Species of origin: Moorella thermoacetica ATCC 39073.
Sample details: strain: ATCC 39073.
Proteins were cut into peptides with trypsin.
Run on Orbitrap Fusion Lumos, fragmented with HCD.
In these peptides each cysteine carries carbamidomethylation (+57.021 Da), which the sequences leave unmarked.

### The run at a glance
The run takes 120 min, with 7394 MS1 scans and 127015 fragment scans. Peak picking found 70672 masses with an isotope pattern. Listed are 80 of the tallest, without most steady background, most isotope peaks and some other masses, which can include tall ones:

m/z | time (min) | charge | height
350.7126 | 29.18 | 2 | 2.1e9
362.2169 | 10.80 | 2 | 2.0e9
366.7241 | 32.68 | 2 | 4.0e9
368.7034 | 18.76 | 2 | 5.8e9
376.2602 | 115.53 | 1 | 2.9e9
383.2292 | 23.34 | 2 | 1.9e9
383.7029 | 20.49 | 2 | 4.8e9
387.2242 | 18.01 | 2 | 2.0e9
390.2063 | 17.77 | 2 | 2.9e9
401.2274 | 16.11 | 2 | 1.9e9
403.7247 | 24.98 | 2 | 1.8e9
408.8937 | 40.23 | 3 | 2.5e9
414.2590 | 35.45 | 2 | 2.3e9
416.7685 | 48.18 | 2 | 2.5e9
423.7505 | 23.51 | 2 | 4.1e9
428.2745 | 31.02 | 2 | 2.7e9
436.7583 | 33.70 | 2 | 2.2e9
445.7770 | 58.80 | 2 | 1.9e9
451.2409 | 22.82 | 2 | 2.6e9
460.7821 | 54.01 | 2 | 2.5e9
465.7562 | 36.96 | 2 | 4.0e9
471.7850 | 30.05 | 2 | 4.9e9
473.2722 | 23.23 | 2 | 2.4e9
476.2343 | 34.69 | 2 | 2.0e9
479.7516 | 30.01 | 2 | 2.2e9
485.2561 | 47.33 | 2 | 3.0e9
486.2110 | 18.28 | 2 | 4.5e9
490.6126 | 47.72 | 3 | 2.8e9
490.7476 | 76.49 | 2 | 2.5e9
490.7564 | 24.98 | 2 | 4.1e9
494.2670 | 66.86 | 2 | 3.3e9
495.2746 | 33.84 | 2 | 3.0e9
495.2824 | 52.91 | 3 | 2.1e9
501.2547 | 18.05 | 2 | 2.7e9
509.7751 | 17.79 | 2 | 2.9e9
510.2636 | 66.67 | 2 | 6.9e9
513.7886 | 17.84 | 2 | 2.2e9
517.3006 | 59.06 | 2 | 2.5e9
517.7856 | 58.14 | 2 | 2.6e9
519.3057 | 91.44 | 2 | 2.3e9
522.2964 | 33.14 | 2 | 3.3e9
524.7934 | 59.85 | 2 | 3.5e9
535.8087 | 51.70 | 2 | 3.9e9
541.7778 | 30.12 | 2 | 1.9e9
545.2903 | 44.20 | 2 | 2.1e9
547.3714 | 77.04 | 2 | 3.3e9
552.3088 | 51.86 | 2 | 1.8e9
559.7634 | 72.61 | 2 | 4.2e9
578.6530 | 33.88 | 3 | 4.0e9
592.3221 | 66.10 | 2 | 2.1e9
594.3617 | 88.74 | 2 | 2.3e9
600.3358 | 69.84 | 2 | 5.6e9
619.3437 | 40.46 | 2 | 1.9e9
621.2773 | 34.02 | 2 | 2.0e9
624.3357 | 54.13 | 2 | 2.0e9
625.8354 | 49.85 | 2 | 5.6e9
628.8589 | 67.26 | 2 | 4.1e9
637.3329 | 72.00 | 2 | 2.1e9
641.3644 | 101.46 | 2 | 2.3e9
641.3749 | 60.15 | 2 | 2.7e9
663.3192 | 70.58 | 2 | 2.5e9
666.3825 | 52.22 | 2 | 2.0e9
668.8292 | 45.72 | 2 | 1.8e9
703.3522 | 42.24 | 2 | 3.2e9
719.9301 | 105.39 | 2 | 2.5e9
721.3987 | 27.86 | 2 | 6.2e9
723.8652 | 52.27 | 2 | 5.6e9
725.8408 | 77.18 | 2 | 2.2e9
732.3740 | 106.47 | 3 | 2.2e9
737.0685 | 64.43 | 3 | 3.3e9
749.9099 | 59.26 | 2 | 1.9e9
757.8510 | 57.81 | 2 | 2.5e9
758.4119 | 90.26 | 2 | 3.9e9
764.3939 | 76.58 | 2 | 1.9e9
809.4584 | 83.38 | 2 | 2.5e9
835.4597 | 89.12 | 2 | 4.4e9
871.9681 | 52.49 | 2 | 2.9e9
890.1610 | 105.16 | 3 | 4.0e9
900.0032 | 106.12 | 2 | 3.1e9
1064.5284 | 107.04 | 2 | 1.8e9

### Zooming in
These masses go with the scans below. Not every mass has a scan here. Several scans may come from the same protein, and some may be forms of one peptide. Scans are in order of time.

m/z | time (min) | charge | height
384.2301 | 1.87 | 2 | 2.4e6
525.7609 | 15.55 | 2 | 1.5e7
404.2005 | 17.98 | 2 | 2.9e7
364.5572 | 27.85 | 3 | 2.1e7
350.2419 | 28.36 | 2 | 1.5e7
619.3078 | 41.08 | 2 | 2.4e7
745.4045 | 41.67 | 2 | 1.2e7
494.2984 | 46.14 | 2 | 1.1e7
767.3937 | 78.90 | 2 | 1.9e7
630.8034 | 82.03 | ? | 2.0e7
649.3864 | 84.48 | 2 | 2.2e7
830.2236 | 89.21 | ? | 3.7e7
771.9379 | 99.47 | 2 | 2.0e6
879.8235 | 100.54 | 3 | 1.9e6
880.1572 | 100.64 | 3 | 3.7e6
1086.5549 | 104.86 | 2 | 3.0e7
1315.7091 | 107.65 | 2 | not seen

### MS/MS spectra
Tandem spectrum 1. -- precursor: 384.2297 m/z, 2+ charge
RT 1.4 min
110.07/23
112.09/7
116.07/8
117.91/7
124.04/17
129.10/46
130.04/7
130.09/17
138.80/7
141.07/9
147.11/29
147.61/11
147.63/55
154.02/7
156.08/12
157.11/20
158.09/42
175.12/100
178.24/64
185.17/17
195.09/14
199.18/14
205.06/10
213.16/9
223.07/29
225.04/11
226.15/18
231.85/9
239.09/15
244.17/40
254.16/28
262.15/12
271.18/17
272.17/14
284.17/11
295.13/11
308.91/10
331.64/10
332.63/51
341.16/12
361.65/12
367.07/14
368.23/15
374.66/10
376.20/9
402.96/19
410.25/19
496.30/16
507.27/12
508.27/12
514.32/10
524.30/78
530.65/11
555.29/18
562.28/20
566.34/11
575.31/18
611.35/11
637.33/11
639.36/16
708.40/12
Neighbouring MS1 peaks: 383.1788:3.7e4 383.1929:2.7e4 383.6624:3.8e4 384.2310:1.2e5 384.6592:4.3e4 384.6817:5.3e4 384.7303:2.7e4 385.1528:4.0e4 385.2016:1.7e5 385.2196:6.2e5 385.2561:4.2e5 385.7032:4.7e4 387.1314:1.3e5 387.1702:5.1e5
Peak annotations:
y1+ +K	147.11
y2+ +P	244.17
y6+	611.35
b2+ +RP	254.16
b4+ +GV	410.25
b5+ +N	524.30
y1-H2O+	129.10
y1-NH3+	130.09
y2-H2O+	226.15
b5-NH3+	507.27
a5+	496.30
imm. R-NH3	112.09
Sequence: RPGVNPK (98%)
From: Dihydroorotate dehydrogenase (pyrD, Q2RGM0)

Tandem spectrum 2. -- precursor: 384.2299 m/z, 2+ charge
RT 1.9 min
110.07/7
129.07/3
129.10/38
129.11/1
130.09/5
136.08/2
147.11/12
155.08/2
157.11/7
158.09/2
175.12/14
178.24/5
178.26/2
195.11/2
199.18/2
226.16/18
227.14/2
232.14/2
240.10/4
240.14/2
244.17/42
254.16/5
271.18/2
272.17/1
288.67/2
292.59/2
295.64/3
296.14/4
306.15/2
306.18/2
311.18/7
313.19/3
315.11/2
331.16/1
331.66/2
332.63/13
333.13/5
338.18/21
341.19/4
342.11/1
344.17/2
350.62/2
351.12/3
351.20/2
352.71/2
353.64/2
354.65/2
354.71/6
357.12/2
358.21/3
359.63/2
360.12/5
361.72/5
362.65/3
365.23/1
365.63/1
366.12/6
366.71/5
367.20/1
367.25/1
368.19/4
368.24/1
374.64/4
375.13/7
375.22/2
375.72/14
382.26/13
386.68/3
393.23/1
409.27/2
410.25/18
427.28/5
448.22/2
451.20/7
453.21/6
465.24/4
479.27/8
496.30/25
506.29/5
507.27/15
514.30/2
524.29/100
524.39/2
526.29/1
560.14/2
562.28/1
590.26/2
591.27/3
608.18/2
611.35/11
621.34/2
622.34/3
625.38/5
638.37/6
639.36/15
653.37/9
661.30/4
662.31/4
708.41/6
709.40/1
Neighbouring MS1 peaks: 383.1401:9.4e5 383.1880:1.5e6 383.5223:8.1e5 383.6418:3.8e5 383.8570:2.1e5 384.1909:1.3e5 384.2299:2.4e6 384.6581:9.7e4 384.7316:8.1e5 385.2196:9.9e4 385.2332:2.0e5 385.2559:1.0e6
The same precursor as scan 1 and at about the same time. Shared peaks include that scan's b2+, b4+, b5+, y1+, y2+ and y6+.
Peak annotations:
y1+ +K	147.11
y2+ +P	244.17
y3+ +N	358.21
y5+ +GV	514.30
y6+ +P	611.35
y6++	306.18
b2+ +RP	254.16
b3+ +G	311.18
b4+ +V	410.25
b5+ +N	524.29
b6+ +P	621.34
y1-H2O+	129.10
y1-NH3+	130.09
y2-H2O+	226.16
y2-NH3+	227.14
y3-NH3+	341.19
b4-NH3+	393.23
b5-H2O+	506.29
b5-NH3+	507.27
a1+	129.11
a4+	382.26
a5+	496.30
precursor-H2O++	375.22
precursor-NH3++	375.72
int(PGVNP)	465.24
Sequence: RPGVNPK (99%)
From: Dihydroorotate dehydrogenase (pyrD, Q2RGM0)

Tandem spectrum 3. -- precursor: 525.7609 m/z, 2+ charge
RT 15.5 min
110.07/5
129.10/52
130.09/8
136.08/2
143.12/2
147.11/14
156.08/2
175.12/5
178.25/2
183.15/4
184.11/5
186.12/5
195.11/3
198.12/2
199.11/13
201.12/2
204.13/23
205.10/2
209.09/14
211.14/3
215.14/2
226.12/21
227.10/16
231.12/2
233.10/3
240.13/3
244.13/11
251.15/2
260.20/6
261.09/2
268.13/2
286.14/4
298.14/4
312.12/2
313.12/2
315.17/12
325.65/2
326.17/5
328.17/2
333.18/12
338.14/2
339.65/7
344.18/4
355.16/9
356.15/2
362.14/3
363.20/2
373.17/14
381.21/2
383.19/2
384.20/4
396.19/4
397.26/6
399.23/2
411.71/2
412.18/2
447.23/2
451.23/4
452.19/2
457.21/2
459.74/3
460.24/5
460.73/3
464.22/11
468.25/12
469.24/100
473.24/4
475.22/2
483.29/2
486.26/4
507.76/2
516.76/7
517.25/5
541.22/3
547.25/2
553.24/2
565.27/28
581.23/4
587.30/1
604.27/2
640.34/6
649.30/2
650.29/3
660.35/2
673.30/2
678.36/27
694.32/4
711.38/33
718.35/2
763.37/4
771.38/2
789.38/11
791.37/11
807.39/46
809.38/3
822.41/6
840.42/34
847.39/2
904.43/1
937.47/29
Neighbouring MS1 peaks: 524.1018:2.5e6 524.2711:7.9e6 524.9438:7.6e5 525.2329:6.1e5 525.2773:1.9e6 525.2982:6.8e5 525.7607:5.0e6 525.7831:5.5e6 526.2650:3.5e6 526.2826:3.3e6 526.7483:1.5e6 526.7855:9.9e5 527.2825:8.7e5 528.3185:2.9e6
Peak annotations:
y1+ +K	147.11
y2+ +G	204.13
y3+ +E	333.18
y4+ +M	464.22
y5+ +T	565.27
y7+ +EL	807.39
y8++ +K	468.25
b2+ +DK	244.13
b3+ +E	373.17
b4+ +L	486.26
b5+ +T	587.30
b6+ +M	718.35
b7+ +E	847.39
y1-H2O+	129.10
y1-NH3+	130.09
y2-H2O+	186.12
y3-H2O+	315.17
y5-H2O+	547.25
y7-H2O+	789.38
y8-NH3++	459.74
b2-H2O+	226.12
b2-NH3+	227.10
b3-H2O+	355.16
b3-NH3+	356.15
precursor-H2O++	516.76
precursor-NH3++	517.25
int(ELT-H2O)	326.17
int(ELT)	344.18
int(TME)	362.14
int(ELTM)	475.22
Sequence: DKELTMEGK (99%)
From: Thiamine-binding protein domain-containing protein (Moth_2497, Q2RFL0)

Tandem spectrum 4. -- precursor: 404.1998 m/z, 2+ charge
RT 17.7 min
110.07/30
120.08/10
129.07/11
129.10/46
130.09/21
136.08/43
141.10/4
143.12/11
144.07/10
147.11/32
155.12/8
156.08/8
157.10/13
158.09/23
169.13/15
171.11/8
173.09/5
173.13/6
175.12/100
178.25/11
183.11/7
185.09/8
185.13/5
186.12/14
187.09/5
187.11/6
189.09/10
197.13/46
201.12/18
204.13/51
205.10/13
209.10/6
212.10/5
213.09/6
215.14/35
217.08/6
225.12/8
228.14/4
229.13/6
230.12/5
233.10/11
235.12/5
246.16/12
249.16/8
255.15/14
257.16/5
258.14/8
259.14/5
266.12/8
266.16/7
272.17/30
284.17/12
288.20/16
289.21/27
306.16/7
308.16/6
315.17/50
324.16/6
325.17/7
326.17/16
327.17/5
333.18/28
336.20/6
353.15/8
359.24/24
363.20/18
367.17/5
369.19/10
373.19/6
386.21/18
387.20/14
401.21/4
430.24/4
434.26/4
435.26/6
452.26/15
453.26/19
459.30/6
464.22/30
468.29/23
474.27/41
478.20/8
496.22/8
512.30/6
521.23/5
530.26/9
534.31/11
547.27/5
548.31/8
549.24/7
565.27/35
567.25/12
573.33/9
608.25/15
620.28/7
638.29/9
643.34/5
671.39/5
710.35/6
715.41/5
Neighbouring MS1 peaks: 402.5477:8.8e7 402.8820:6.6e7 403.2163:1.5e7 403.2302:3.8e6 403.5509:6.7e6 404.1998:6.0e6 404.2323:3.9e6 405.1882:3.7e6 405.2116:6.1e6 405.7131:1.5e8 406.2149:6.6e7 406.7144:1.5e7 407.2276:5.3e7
Against scan 3, the neutral mass is about 243.12 Da lighter. The peaks in common include scan 3's y1+, y2+, y3+, y4+ and y5+.
Peak annotations:
y1+ +K	147.11
y2+ +G	204.13
y3+ +E	333.18
y4+ +M	464.22
y5+ +T	565.27
y1-H2O+	129.10
y1-NH3+	130.09
y2-H2O+	186.12
y2-NH3+	187.11
y3-H2O+	315.17
b2-H2O+	225.12
b3-H2O+	326.17
a2+	215.14
Sequence: ELTMEGK (90%)
From: Thiamine-binding protein domain-containing protein (Moth_2497, Q2RFL0)
Likely co-fragmented peptide: AGHTEAAVDLAR, 3+, precursor 404.21. Ions: b2+ 129.07, y1+ 175.12, y2+ 246.16, b3+ 266.12, y3+ 359.24, b4+ 367.17, y4+ 474.27, b5+ 496.22, b6+ 567.25, y5+ 573.33, b7+ 638.29, y7+ 715.41

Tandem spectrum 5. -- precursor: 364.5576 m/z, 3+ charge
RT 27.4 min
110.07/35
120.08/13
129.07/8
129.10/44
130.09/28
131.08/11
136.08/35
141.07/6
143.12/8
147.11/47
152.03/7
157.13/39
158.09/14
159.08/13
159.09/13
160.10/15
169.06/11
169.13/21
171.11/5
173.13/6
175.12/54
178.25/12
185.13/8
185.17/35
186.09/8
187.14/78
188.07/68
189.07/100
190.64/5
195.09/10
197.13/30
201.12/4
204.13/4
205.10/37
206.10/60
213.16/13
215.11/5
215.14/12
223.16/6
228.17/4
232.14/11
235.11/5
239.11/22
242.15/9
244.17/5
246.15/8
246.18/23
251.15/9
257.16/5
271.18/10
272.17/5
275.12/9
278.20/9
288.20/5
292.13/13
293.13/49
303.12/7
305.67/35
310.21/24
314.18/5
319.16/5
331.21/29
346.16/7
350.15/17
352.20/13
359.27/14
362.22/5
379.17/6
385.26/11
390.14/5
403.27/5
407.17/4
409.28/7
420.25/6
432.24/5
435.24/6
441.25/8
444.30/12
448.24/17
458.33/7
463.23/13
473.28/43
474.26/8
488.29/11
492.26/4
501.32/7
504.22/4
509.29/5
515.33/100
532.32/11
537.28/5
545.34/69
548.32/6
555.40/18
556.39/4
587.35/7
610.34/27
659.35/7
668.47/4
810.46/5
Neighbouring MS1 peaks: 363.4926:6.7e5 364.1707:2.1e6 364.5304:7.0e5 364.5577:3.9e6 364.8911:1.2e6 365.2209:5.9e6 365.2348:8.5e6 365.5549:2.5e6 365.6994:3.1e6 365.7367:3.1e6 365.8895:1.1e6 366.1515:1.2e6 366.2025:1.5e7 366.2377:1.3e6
Peak annotations:
y1+ +K	147.11
y2+ +V	246.18
y3+ +I	359.27
y4+ +V	458.33
y5++ +P	278.20
y6+ +L	668.47
y7++ +H	403.27
b2+ +GQ	186.09
b5+ +THL	537.28
b9++	473.28
y1-H2O+	129.10
y1-NH3+	130.09
y2-H2O+	228.17
b2-NH3+	169.06
b4-NH3+	407.17
a2+	158.09
imm. H	110.07
Sequence: GQTHLPVIVK (99%)
From: Dihydroorotate dehydrogenase (pyrD, Q2RGM0)

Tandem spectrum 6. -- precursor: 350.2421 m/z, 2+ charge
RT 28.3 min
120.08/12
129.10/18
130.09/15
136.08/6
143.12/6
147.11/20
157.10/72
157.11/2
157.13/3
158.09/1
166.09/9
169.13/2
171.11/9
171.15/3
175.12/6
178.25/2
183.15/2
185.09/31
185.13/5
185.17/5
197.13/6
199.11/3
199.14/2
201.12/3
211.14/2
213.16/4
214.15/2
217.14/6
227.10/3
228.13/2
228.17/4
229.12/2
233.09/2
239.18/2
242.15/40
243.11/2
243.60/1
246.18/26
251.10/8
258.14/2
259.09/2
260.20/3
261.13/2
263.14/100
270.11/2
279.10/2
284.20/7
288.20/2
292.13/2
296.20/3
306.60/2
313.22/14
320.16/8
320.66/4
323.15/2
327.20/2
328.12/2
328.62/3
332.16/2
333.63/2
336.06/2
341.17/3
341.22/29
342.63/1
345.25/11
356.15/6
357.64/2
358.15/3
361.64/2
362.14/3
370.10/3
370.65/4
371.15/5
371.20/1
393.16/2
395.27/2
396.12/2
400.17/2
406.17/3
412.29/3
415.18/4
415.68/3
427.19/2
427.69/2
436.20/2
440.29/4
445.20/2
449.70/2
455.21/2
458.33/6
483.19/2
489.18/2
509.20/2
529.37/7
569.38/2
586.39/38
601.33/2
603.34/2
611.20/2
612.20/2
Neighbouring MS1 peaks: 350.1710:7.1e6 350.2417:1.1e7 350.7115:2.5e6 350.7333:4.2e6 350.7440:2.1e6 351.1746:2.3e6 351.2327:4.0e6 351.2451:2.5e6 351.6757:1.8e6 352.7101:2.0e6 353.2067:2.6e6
Peak annotations:
y1+ +K	147.11
y2+ +V	246.18
y3+ +V	345.25
y4+ +L	458.33
y5+ +A	529.37
y6+ +G	586.39
b2+ +LG	171.11
b3+ +A	242.15
y1-H2O+	129.10
y1-NH3+	130.09
y2-H2O+	228.17
a2+	143.12
a3+	214.15
int(ALV)	284.20
int(GALV)	341.22
Sequence: LGALVVK (99%)
From: Dihydroorotate dehydrogenase (pyrD, Q2RGM0)

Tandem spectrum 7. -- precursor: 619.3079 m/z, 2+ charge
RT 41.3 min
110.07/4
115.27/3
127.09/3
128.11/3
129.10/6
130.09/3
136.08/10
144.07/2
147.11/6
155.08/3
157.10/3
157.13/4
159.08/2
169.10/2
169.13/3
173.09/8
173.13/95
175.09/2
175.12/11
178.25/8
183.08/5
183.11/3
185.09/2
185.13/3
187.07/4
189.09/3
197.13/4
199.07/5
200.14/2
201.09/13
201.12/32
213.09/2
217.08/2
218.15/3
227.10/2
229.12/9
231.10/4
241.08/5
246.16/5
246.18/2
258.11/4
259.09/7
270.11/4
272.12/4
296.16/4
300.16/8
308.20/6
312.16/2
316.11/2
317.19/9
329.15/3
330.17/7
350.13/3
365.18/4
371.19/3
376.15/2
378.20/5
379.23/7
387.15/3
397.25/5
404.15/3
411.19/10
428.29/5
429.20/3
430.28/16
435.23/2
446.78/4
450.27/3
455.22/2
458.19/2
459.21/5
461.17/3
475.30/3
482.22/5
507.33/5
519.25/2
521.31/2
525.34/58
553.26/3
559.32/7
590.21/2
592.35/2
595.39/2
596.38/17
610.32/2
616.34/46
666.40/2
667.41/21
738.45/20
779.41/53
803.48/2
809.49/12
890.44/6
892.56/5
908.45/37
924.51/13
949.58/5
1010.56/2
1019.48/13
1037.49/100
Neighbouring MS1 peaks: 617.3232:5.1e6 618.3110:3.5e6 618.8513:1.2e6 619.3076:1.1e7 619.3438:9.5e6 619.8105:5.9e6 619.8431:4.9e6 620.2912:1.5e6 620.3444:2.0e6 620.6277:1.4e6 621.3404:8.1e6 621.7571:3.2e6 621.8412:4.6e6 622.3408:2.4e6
Peak annotations:
y1+ +R	175.12
y2+ +A	246.16
y3+ +A	317.19
y4+ +L	430.28
y5+ +E	559.32
y6+ +G	616.34
y7+ +Y	779.41
y8+ +E	908.45
y9+ +E	1037.49
y9++	519.25
b2+ +TV	201.12
b3+ +E	330.17
b4+ +E	459.21
y8-H2O+	890.44
y9-H2O+	1019.48
b2-H2O+	183.11
b3-H2O+	312.16
a2+	173.13
int(LA-CO)	157.13
int(GE-CO)	159.08
int(LA)	185.13
int(GE)	187.07
int(VE)	229.12
int(EE-CO)	231.10
int(EE-H2O)	241.08
int(EE)	259.09
int(GEL)	300.16
int(EYG)	350.13
int(GELA)	371.19
imm. Y	136.08
Sequence: TVEEYGELAAR (99%)
From: Dihydroorotate dehydrogenase (pyrD, Q2RGM0)
Likely co-fragmented peptide: EALDAAAAPPIAK, 2+, precursor 619.34. Ions: y1+ 147.11, b2+ 201.09, y2+ 218.15, y4+ 428.29, b4+ 429.20, y5+ 525.34, y6+ 596.38, y7+ 667.41, y8+ 738.45, y9+ 809.49, y10+ 924.51

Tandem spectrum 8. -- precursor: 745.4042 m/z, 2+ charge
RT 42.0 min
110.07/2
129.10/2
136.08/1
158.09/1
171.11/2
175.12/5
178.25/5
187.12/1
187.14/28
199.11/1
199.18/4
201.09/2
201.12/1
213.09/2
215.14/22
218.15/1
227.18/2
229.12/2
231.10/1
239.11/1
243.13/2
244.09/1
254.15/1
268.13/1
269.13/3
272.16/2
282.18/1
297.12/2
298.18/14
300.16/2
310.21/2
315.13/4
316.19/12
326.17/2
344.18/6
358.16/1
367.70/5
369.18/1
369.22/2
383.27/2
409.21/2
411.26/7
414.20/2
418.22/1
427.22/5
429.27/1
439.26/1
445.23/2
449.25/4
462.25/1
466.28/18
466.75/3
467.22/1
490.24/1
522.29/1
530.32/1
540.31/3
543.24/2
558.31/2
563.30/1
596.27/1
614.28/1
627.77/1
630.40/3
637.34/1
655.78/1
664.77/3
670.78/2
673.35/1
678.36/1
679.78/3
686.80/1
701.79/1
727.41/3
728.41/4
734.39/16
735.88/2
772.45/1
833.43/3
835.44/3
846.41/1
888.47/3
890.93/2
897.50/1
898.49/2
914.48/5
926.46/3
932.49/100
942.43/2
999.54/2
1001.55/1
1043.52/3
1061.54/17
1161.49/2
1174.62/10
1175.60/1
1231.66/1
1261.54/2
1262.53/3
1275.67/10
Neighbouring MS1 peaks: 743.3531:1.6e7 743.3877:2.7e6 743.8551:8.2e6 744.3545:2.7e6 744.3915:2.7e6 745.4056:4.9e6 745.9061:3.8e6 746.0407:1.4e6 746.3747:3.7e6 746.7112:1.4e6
Peak annotations:
y1+ +R	175.12
y3+ +PP	369.22
y4+ +P	466.28
y6+ +GN	637.34
y7+ +P	734.39
y7++	367.70
y8+ +T	835.44
y9+ +P	932.49
y9++	466.75
y10+ +E	1061.54
y11+ +L	1174.62
y12+ +T	1275.67
b2+ +TI	215.14
b3+ +T	316.19
b4+ +L	429.27
b5+ +E	558.31
y1-NH3+	158.09
y4-NH3+	449.25
y9-H2O+	914.48
y10-H2O+	1043.52
b3-H2O+	298.18
b4-H2O+	411.26
b5-H2O+	540.31
a2+	187.14
a5+	530.32
int(PT-CO)	171.11
int(PT)	199.11
int(LE)	243.13
int(PGN)	269.13
int(TLE-H2O)	326.17
int(TLE)	344.18
int(PTPGN)	467.22
Sequence: TITLEPTPGNPPPR (99%)
From: Dihydroorotate dehydrogenase (pyrD, Q2RGM0)

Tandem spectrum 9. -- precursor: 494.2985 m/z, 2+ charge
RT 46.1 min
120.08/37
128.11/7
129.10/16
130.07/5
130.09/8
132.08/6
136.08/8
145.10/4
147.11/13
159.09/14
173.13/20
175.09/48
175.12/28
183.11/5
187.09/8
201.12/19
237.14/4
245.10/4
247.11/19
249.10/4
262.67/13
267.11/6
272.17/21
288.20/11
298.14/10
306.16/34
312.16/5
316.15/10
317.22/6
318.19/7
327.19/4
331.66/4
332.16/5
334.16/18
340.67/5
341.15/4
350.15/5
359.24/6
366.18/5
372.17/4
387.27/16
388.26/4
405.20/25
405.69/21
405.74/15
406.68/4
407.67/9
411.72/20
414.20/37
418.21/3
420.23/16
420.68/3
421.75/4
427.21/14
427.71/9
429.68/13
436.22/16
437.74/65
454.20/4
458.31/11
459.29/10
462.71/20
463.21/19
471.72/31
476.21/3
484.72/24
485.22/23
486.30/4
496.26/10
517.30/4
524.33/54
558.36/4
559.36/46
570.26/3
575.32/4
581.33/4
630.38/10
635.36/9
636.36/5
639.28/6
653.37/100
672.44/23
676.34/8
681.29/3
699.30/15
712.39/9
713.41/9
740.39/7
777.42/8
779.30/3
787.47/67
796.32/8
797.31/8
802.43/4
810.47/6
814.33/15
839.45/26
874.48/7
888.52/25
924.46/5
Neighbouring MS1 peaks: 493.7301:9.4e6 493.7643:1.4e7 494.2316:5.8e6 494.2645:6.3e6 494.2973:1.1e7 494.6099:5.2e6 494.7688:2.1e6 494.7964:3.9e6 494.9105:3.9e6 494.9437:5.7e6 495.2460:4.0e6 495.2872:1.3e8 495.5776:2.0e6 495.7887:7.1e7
Peak annotations:
y1+ +R	175.12
y3+ +LA	359.24
y4+ +V	458.31
y5+ +T	559.36
y6+ +I	672.44
y7+ +D	787.47
y8+ +T	888.52
b2+ +VT	201.12
b3+ +D	316.15
b2-H2O+	183.11
b3-H2O+	298.14
a2+	173.13
Sequence: VTDITVLAR (99%)
From: Dihydroorotate dehydrogenase (pyrD, Q2RGM0)

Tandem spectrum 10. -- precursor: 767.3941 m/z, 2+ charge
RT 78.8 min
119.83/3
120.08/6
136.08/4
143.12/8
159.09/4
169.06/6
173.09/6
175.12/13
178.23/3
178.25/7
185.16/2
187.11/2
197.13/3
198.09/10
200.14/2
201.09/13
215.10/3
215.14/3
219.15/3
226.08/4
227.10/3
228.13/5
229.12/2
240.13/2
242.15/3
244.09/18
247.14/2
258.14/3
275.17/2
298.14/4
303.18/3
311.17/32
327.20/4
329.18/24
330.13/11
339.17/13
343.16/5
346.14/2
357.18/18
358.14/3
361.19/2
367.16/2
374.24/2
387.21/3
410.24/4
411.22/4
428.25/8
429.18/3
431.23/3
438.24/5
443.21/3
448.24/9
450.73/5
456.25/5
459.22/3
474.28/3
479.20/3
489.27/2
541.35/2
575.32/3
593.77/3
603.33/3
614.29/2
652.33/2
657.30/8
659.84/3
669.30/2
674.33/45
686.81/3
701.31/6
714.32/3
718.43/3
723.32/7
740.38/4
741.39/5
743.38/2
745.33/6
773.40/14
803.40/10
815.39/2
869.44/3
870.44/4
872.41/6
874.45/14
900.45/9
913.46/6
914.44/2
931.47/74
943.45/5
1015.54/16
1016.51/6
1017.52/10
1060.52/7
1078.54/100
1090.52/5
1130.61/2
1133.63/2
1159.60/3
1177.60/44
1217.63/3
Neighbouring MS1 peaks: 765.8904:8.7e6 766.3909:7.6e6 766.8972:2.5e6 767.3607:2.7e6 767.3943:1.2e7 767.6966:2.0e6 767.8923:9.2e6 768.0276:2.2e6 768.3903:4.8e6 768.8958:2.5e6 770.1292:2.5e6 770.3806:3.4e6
Peak annotations:
y1+ +R	175.12
y4+ +MAA	448.24
y6+ +PE	674.33
y7+ +V	773.40
y8+ +T	874.45
y9+ +G	931.47
y10+ +F	1078.54
y11+ +V	1177.60
b3+ +EGG	244.09
b4+ +I	357.18
b5+ +V	456.25
y6-NH3+	657.30
y9-H2O+	913.46
y9-NH3+	914.44
y10-H2O+	1060.52
y11-H2O+	1159.60
b2-H2O+	169.06
b3-H2O+	226.08
b4-H2O+	339.17
b5-H2O+	438.24
b8-H2O+	743.38
a4+	329.18
a5+	428.25
int(VP)	197.13
int(VF-CO)	219.15
int(PE)	227.10
int(GGI)	228.13
int(GTV-H2O)	240.13
int(VF)	247.14
int(GTV)	258.14
int(GGIV)	327.20
int(PEMA)	429.18
imm. F	120.08
Sequence: EGGIVFGTVPEMAAR (99%)
From: Dihydroorotate dehydrogenase (pyrD, Q2RGM0)

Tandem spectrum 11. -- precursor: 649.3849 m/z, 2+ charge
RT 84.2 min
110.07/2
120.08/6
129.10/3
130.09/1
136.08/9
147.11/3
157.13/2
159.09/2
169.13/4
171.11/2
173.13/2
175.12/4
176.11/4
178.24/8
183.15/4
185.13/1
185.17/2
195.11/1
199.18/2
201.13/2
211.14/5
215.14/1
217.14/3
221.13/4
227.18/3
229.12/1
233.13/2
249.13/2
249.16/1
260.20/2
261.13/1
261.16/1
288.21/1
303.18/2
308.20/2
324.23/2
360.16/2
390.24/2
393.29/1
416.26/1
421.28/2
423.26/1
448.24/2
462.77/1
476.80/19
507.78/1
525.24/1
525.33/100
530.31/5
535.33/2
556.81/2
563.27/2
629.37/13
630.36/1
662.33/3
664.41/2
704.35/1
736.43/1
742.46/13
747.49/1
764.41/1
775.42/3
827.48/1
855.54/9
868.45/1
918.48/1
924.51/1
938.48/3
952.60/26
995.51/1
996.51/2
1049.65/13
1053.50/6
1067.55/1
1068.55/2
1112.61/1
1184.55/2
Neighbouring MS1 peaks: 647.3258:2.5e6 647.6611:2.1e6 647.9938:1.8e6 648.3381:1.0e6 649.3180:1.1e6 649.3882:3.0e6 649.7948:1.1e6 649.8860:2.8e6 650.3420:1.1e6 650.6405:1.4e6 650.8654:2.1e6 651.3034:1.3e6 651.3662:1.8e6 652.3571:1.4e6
Peak annotations:
y1+ +R	175.12
y3+ +AG	303.18
y4+ +I	416.26
y5+ +N	530.31
y6+ +V	629.37
y7+ +I	742.46
y8+ +L	855.54
y9+ +P	952.60
y9++	476.80
y10+ +P	1049.65
y10++	525.33
b2+ +FT	249.13
a2+	221.13
int(IA-CO)	157.13
int(PL-CO)	183.15
int(IA)	185.13
int(PP)	195.11
int(LI-CO)	199.18
int(PL)	211.14
int(LI)	227.18
int(PPL)	308.20
int(PLI)	324.23
int(PPLI)	421.28
imm. F	120.08
Sequence: FTPPLIVNIAGR (99%)
From: Dihydroorotate dehydrogenase (pyrD, Q2RGM0)
Likely co-fragmented peptide: IMDYLVDICR, 2+, precursor 649.32. Ions: b3+ 360.16, y3+ 448.24, y5+ 662.33, y6+ 775.42, y7+ 938.48, y8+ 1053.50, y9+ 1184.55

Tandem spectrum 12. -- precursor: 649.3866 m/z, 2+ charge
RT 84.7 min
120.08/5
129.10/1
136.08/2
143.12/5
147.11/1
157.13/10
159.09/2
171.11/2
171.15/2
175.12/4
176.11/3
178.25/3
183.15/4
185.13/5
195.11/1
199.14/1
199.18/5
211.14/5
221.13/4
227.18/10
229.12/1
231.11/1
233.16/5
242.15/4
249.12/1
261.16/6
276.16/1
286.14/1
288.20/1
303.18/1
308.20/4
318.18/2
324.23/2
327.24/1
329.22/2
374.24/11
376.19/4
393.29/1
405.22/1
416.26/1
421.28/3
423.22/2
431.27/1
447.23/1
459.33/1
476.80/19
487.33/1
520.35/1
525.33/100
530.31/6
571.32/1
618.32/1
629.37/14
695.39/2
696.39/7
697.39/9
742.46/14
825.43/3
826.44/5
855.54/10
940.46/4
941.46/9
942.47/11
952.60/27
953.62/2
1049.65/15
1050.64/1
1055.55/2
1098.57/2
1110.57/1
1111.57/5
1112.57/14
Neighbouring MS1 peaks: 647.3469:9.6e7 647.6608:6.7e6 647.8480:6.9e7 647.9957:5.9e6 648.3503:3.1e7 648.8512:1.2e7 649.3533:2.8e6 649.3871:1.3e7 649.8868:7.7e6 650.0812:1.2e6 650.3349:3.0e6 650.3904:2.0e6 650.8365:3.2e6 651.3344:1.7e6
Same precursor as scan 11 and at about the same time. Recurring here: scan 11's y5+, y6+, y7+, y8+, y9+, y9++, y10+ and y10++.
Peak annotations:
y1+ +R	175.12
y3+ +AG	303.18
y4+ +I	416.26
y5+ +N	530.31
y6+ +V	629.37
y7+ +I	742.46
y8+ +L	855.54
y9+ +P	952.60
y9++	476.80
y10+ +P	1049.65
y10++	525.33
b2+ +FT	249.12
b2-H2O+	231.11
a2+	221.13
a3+	318.18
int(IA-CO)	157.13
int(PL-CO)	183.15
int(IA)	185.13
int(PP)	195.11
int(LI-CO)	199.18
int(PL)	211.14
int(LI)	227.18
int(IAG)	242.15
int(PPL)	308.20
int(PLI)	324.23
int(PPLI)	421.28
int(PPLIV)	520.35
imm. F	120.08
Sequence: FTPPLIVNIAGR (99%)
From: Dihydroorotate dehydrogenase (pyrD, Q2RGM0)

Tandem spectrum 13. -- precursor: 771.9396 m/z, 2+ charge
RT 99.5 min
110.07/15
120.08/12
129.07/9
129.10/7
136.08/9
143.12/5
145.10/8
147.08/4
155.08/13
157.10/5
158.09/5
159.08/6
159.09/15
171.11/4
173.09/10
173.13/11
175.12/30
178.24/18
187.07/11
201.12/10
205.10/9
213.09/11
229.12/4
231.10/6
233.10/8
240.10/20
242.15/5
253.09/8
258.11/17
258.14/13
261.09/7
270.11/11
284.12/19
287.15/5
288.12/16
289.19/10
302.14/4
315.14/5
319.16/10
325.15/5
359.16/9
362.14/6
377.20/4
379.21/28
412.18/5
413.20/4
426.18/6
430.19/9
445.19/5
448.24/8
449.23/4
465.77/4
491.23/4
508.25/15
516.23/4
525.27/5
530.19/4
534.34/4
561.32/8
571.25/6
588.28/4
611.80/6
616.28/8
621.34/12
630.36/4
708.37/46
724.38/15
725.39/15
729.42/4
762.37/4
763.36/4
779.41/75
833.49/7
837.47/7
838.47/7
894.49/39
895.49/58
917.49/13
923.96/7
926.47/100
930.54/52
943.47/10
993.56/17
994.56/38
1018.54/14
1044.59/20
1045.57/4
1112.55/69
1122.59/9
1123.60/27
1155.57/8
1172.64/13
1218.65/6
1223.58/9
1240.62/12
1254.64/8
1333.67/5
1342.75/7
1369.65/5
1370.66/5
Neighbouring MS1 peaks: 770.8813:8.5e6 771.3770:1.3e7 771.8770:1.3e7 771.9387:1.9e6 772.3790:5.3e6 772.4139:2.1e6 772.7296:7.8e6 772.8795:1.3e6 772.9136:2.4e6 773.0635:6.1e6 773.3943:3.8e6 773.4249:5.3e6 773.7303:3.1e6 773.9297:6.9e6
Peak annotations:
y1+ +R	175.12
y4+ +VFL	534.34
y7+ +GLE	833.49
y8+ +P	930.54
y8++	465.77
y9+ +N	1044.59
y10+ +Q	1172.64
y12+ +GL	1342.75
b2+ +SI	201.12
b3+ +G	258.14
y1-NH3+	158.09
a2+	173.13
imm. F	120.08
Sequence: SIGLQNPGLEVFLR (90%)
From: Dihydroorotate dehydrogenase (pyrD, Q2RGM0)

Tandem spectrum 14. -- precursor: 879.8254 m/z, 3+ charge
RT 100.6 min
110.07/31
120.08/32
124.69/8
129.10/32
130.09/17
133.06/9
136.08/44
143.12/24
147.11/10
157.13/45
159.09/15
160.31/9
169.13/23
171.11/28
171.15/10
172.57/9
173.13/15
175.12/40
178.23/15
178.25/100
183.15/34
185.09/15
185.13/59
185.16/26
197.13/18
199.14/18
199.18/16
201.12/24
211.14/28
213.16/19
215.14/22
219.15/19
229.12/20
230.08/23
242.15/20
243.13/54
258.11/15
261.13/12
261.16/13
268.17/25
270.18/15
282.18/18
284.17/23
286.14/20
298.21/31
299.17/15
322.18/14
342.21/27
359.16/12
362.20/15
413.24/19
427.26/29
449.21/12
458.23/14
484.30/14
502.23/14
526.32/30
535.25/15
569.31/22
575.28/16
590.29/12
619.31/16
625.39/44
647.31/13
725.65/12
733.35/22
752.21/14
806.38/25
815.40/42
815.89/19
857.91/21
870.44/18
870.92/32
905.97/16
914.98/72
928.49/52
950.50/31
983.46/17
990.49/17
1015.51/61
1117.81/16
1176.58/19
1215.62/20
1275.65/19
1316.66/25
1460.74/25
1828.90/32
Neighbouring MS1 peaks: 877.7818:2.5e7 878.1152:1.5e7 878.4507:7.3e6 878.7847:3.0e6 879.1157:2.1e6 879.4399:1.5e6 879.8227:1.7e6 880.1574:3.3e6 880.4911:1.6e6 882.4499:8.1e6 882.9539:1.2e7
Peak annotations:
y1+ +K	147.11
y2+ +H	284.17
y5+ +ADV	569.31
y8+ +PYV	928.49
y9+ +S	1015.51
y11+ +SI	1215.62
y14+ +GST	1460.74
y18++	914.98
y19++ +A	950.50
b2+ +AI	185.13
b3+ +L	298.21
b4+ +E	427.26
b5+ +V	526.32
b6+ +V	625.39
y1-H2O+	129.10
y1-NH3+	130.09
y18-H2O++	905.97
a2+	157.13
int(PLG)	268.17
int(IAP)	282.18
int(LEV)	342.21
imm. H	110.07
imm. Y	136.08
Sequence: AILEVVIAPLGTGSTSISPYVADVHK (99%)
From: Thiamine-binding protein domain-containing protein (Moth_2497, Q2RFL0)

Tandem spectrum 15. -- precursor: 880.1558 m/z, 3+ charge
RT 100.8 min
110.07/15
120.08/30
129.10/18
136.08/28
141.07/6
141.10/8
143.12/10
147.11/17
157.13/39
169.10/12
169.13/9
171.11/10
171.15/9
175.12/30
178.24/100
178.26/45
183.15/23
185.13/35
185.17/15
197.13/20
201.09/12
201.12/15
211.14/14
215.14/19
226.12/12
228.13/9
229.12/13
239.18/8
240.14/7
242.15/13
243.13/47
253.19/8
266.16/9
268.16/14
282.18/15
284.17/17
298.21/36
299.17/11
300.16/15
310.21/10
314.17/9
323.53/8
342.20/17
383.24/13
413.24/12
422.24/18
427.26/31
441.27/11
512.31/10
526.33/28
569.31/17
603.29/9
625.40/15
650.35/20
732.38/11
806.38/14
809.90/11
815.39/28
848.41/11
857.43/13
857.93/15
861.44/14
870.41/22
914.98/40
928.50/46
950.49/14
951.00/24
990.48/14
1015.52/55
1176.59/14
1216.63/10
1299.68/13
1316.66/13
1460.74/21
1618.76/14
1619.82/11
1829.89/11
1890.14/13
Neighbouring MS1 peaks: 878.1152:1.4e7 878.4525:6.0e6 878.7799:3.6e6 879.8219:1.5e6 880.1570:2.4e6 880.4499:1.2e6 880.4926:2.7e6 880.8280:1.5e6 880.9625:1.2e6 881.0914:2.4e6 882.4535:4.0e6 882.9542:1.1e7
Peak annotations:
y1+ +K	147.11
y2+ +H	284.17
y3+ +V	383.24
y5+ +AD	569.31
y8+ +PYV	928.50
y9+ +S	1015.52
y14+	1460.74
y16++ +GT	809.90
y18++ +PL	914.98
y19++ +A	950.49
b2+ +AI	185.13
b3+ +L	298.21
b4+ +E	427.26
b5+ +V	526.33
b6+ +V	625.40
y1-H2O+	129.10
y2-H2O+	266.16
y6-H2O+	650.35
y12-NH3+	1299.68
y17-H2O++	857.43
y17-NH3++	857.93
a2+	157.13
int(PLG)	268.16
int(IAP)	282.18
int(LEV)	342.20
int(LEVV)	441.27
imm. H	110.07
imm. Y	136.08
Sequence: AILEVVIAPLGTGSTSISPYVADVHK picked at isotope +1 (99%)
From: Thiamine-binding protein domain-containing protein (Moth_2497, Q2RFL0)

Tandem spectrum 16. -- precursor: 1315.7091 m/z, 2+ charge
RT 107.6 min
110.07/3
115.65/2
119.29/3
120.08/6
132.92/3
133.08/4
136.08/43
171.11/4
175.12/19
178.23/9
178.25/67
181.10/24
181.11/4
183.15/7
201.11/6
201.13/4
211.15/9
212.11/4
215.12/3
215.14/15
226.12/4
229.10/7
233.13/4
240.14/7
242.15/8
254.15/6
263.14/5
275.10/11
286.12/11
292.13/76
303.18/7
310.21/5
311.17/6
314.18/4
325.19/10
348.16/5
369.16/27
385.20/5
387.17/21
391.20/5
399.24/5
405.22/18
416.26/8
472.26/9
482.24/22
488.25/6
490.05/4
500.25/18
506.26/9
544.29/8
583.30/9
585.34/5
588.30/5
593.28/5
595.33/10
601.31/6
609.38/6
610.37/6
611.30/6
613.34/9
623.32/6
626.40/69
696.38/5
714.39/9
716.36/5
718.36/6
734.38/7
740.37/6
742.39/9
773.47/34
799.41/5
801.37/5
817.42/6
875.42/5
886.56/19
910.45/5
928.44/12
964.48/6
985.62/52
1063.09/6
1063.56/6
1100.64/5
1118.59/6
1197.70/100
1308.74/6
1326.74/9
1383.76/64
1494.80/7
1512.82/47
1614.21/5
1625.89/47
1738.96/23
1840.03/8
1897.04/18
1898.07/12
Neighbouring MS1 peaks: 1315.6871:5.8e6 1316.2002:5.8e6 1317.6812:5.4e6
Peak annotations:
y1+ +R	175.12
y2+ +Q	303.18
y3+ +L	416.26
y5+ +PL	626.40
y6+ +F	773.47
y7+ +L	886.56
y8+ +V	985.62
y9+ +D	1100.64
y10+ +P	1197.70
y11+ +E	1326.74
y12+ +G	1383.76
y13+ +E	1512.82
y14+ +I	1625.89
y15+ +I	1738.96
y16+ +T	1840.03
y17+ +G	1897.04
y19++ +PM	1063.09
b2+ +YQ	292.13
b3+ +L	405.22
b4+ +T	506.26
b10+	1118.59
y3-NH3+	399.24
y5-NH3+	609.38
y11-H2O+	1308.74
y13-H2O+	1494.80
b2-NH3+	275.10
b4-H2O+	488.25
int(PL-CO)	183.15
int(PM-CO)	201.11
int(PL)	211.15
int(LT)	215.14
int(PM)	229.10
int(QL)	242.15
int(PMG)	286.12
int(PMGTI)	500.25
int(PMGTII)	613.34
imm. F	120.08
imm. Y	136.08
Sequence: YQLTPMGTIIEGEPDVLFPLLQR (90%)
From: Thiamine-binding protein domain-containing protein (Moth_2497, Q2RFL0)

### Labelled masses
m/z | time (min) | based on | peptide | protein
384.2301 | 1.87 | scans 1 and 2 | RPGVNPK | pyrD
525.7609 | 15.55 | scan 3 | DKELTMEGK | Thiamine-binding protein domain-containing protein (Q2RFL0)
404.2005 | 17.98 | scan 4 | ELTMEGK | Thiamine-binding protein domain-containing protein (Q2RFL0)
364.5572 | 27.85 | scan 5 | GQTHLPVIVK | pyrD
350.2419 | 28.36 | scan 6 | LGALVVK | pyrD
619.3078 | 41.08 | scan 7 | TVEEYGELAAR | pyrD
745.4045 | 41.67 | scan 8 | TITLEPTPGNPPPR | pyrD
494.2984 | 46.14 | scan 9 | VTDITVLAR | pyrD
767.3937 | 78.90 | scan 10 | EGGIVFGTVPEMAAR | pyrD
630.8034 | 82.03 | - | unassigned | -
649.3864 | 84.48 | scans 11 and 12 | FTPPLIVNIAGR | pyrD
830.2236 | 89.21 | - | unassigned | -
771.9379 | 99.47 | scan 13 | SIGLQNPGLEVFLR | pyrD
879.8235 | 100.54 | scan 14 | AILEVVIAPLGTGSTSISPYVADVHK | Thiamine-binding protein domain-containing protein (Q2RFL0)
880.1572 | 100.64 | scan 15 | AILEVVIAPLGTGSTSISPYVADVHK picked at isotope +1 | Thiamine-binding protein domain-containing protein (Q2RFL0)
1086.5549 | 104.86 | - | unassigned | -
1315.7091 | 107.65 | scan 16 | YQLTPMGTIIEGEPDVLFPLLQR | Thiamine-binding protein domain-containing protein (Q2RFL0)

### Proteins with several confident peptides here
- Scans 1, 2, 5, 6, 7, 8, 9, 10, 11, 12 and 13: 9 peptides of Dihydroorotate dehydrogenase (pyrD, Q2RGM0). These scans cover residues 7-13, 88-108, 119-132, 141-163, 184-198, 205-214 and 219-227 of its 352 residues.
- Scans 3, 4, 14, 15 and 16: 4 peptides of Thiamine-binding protein domain-containing protein (Moth_2497, Q2RFL0). These scans cover residues 2-27, 37-59 and 83-91 of its 104 residues.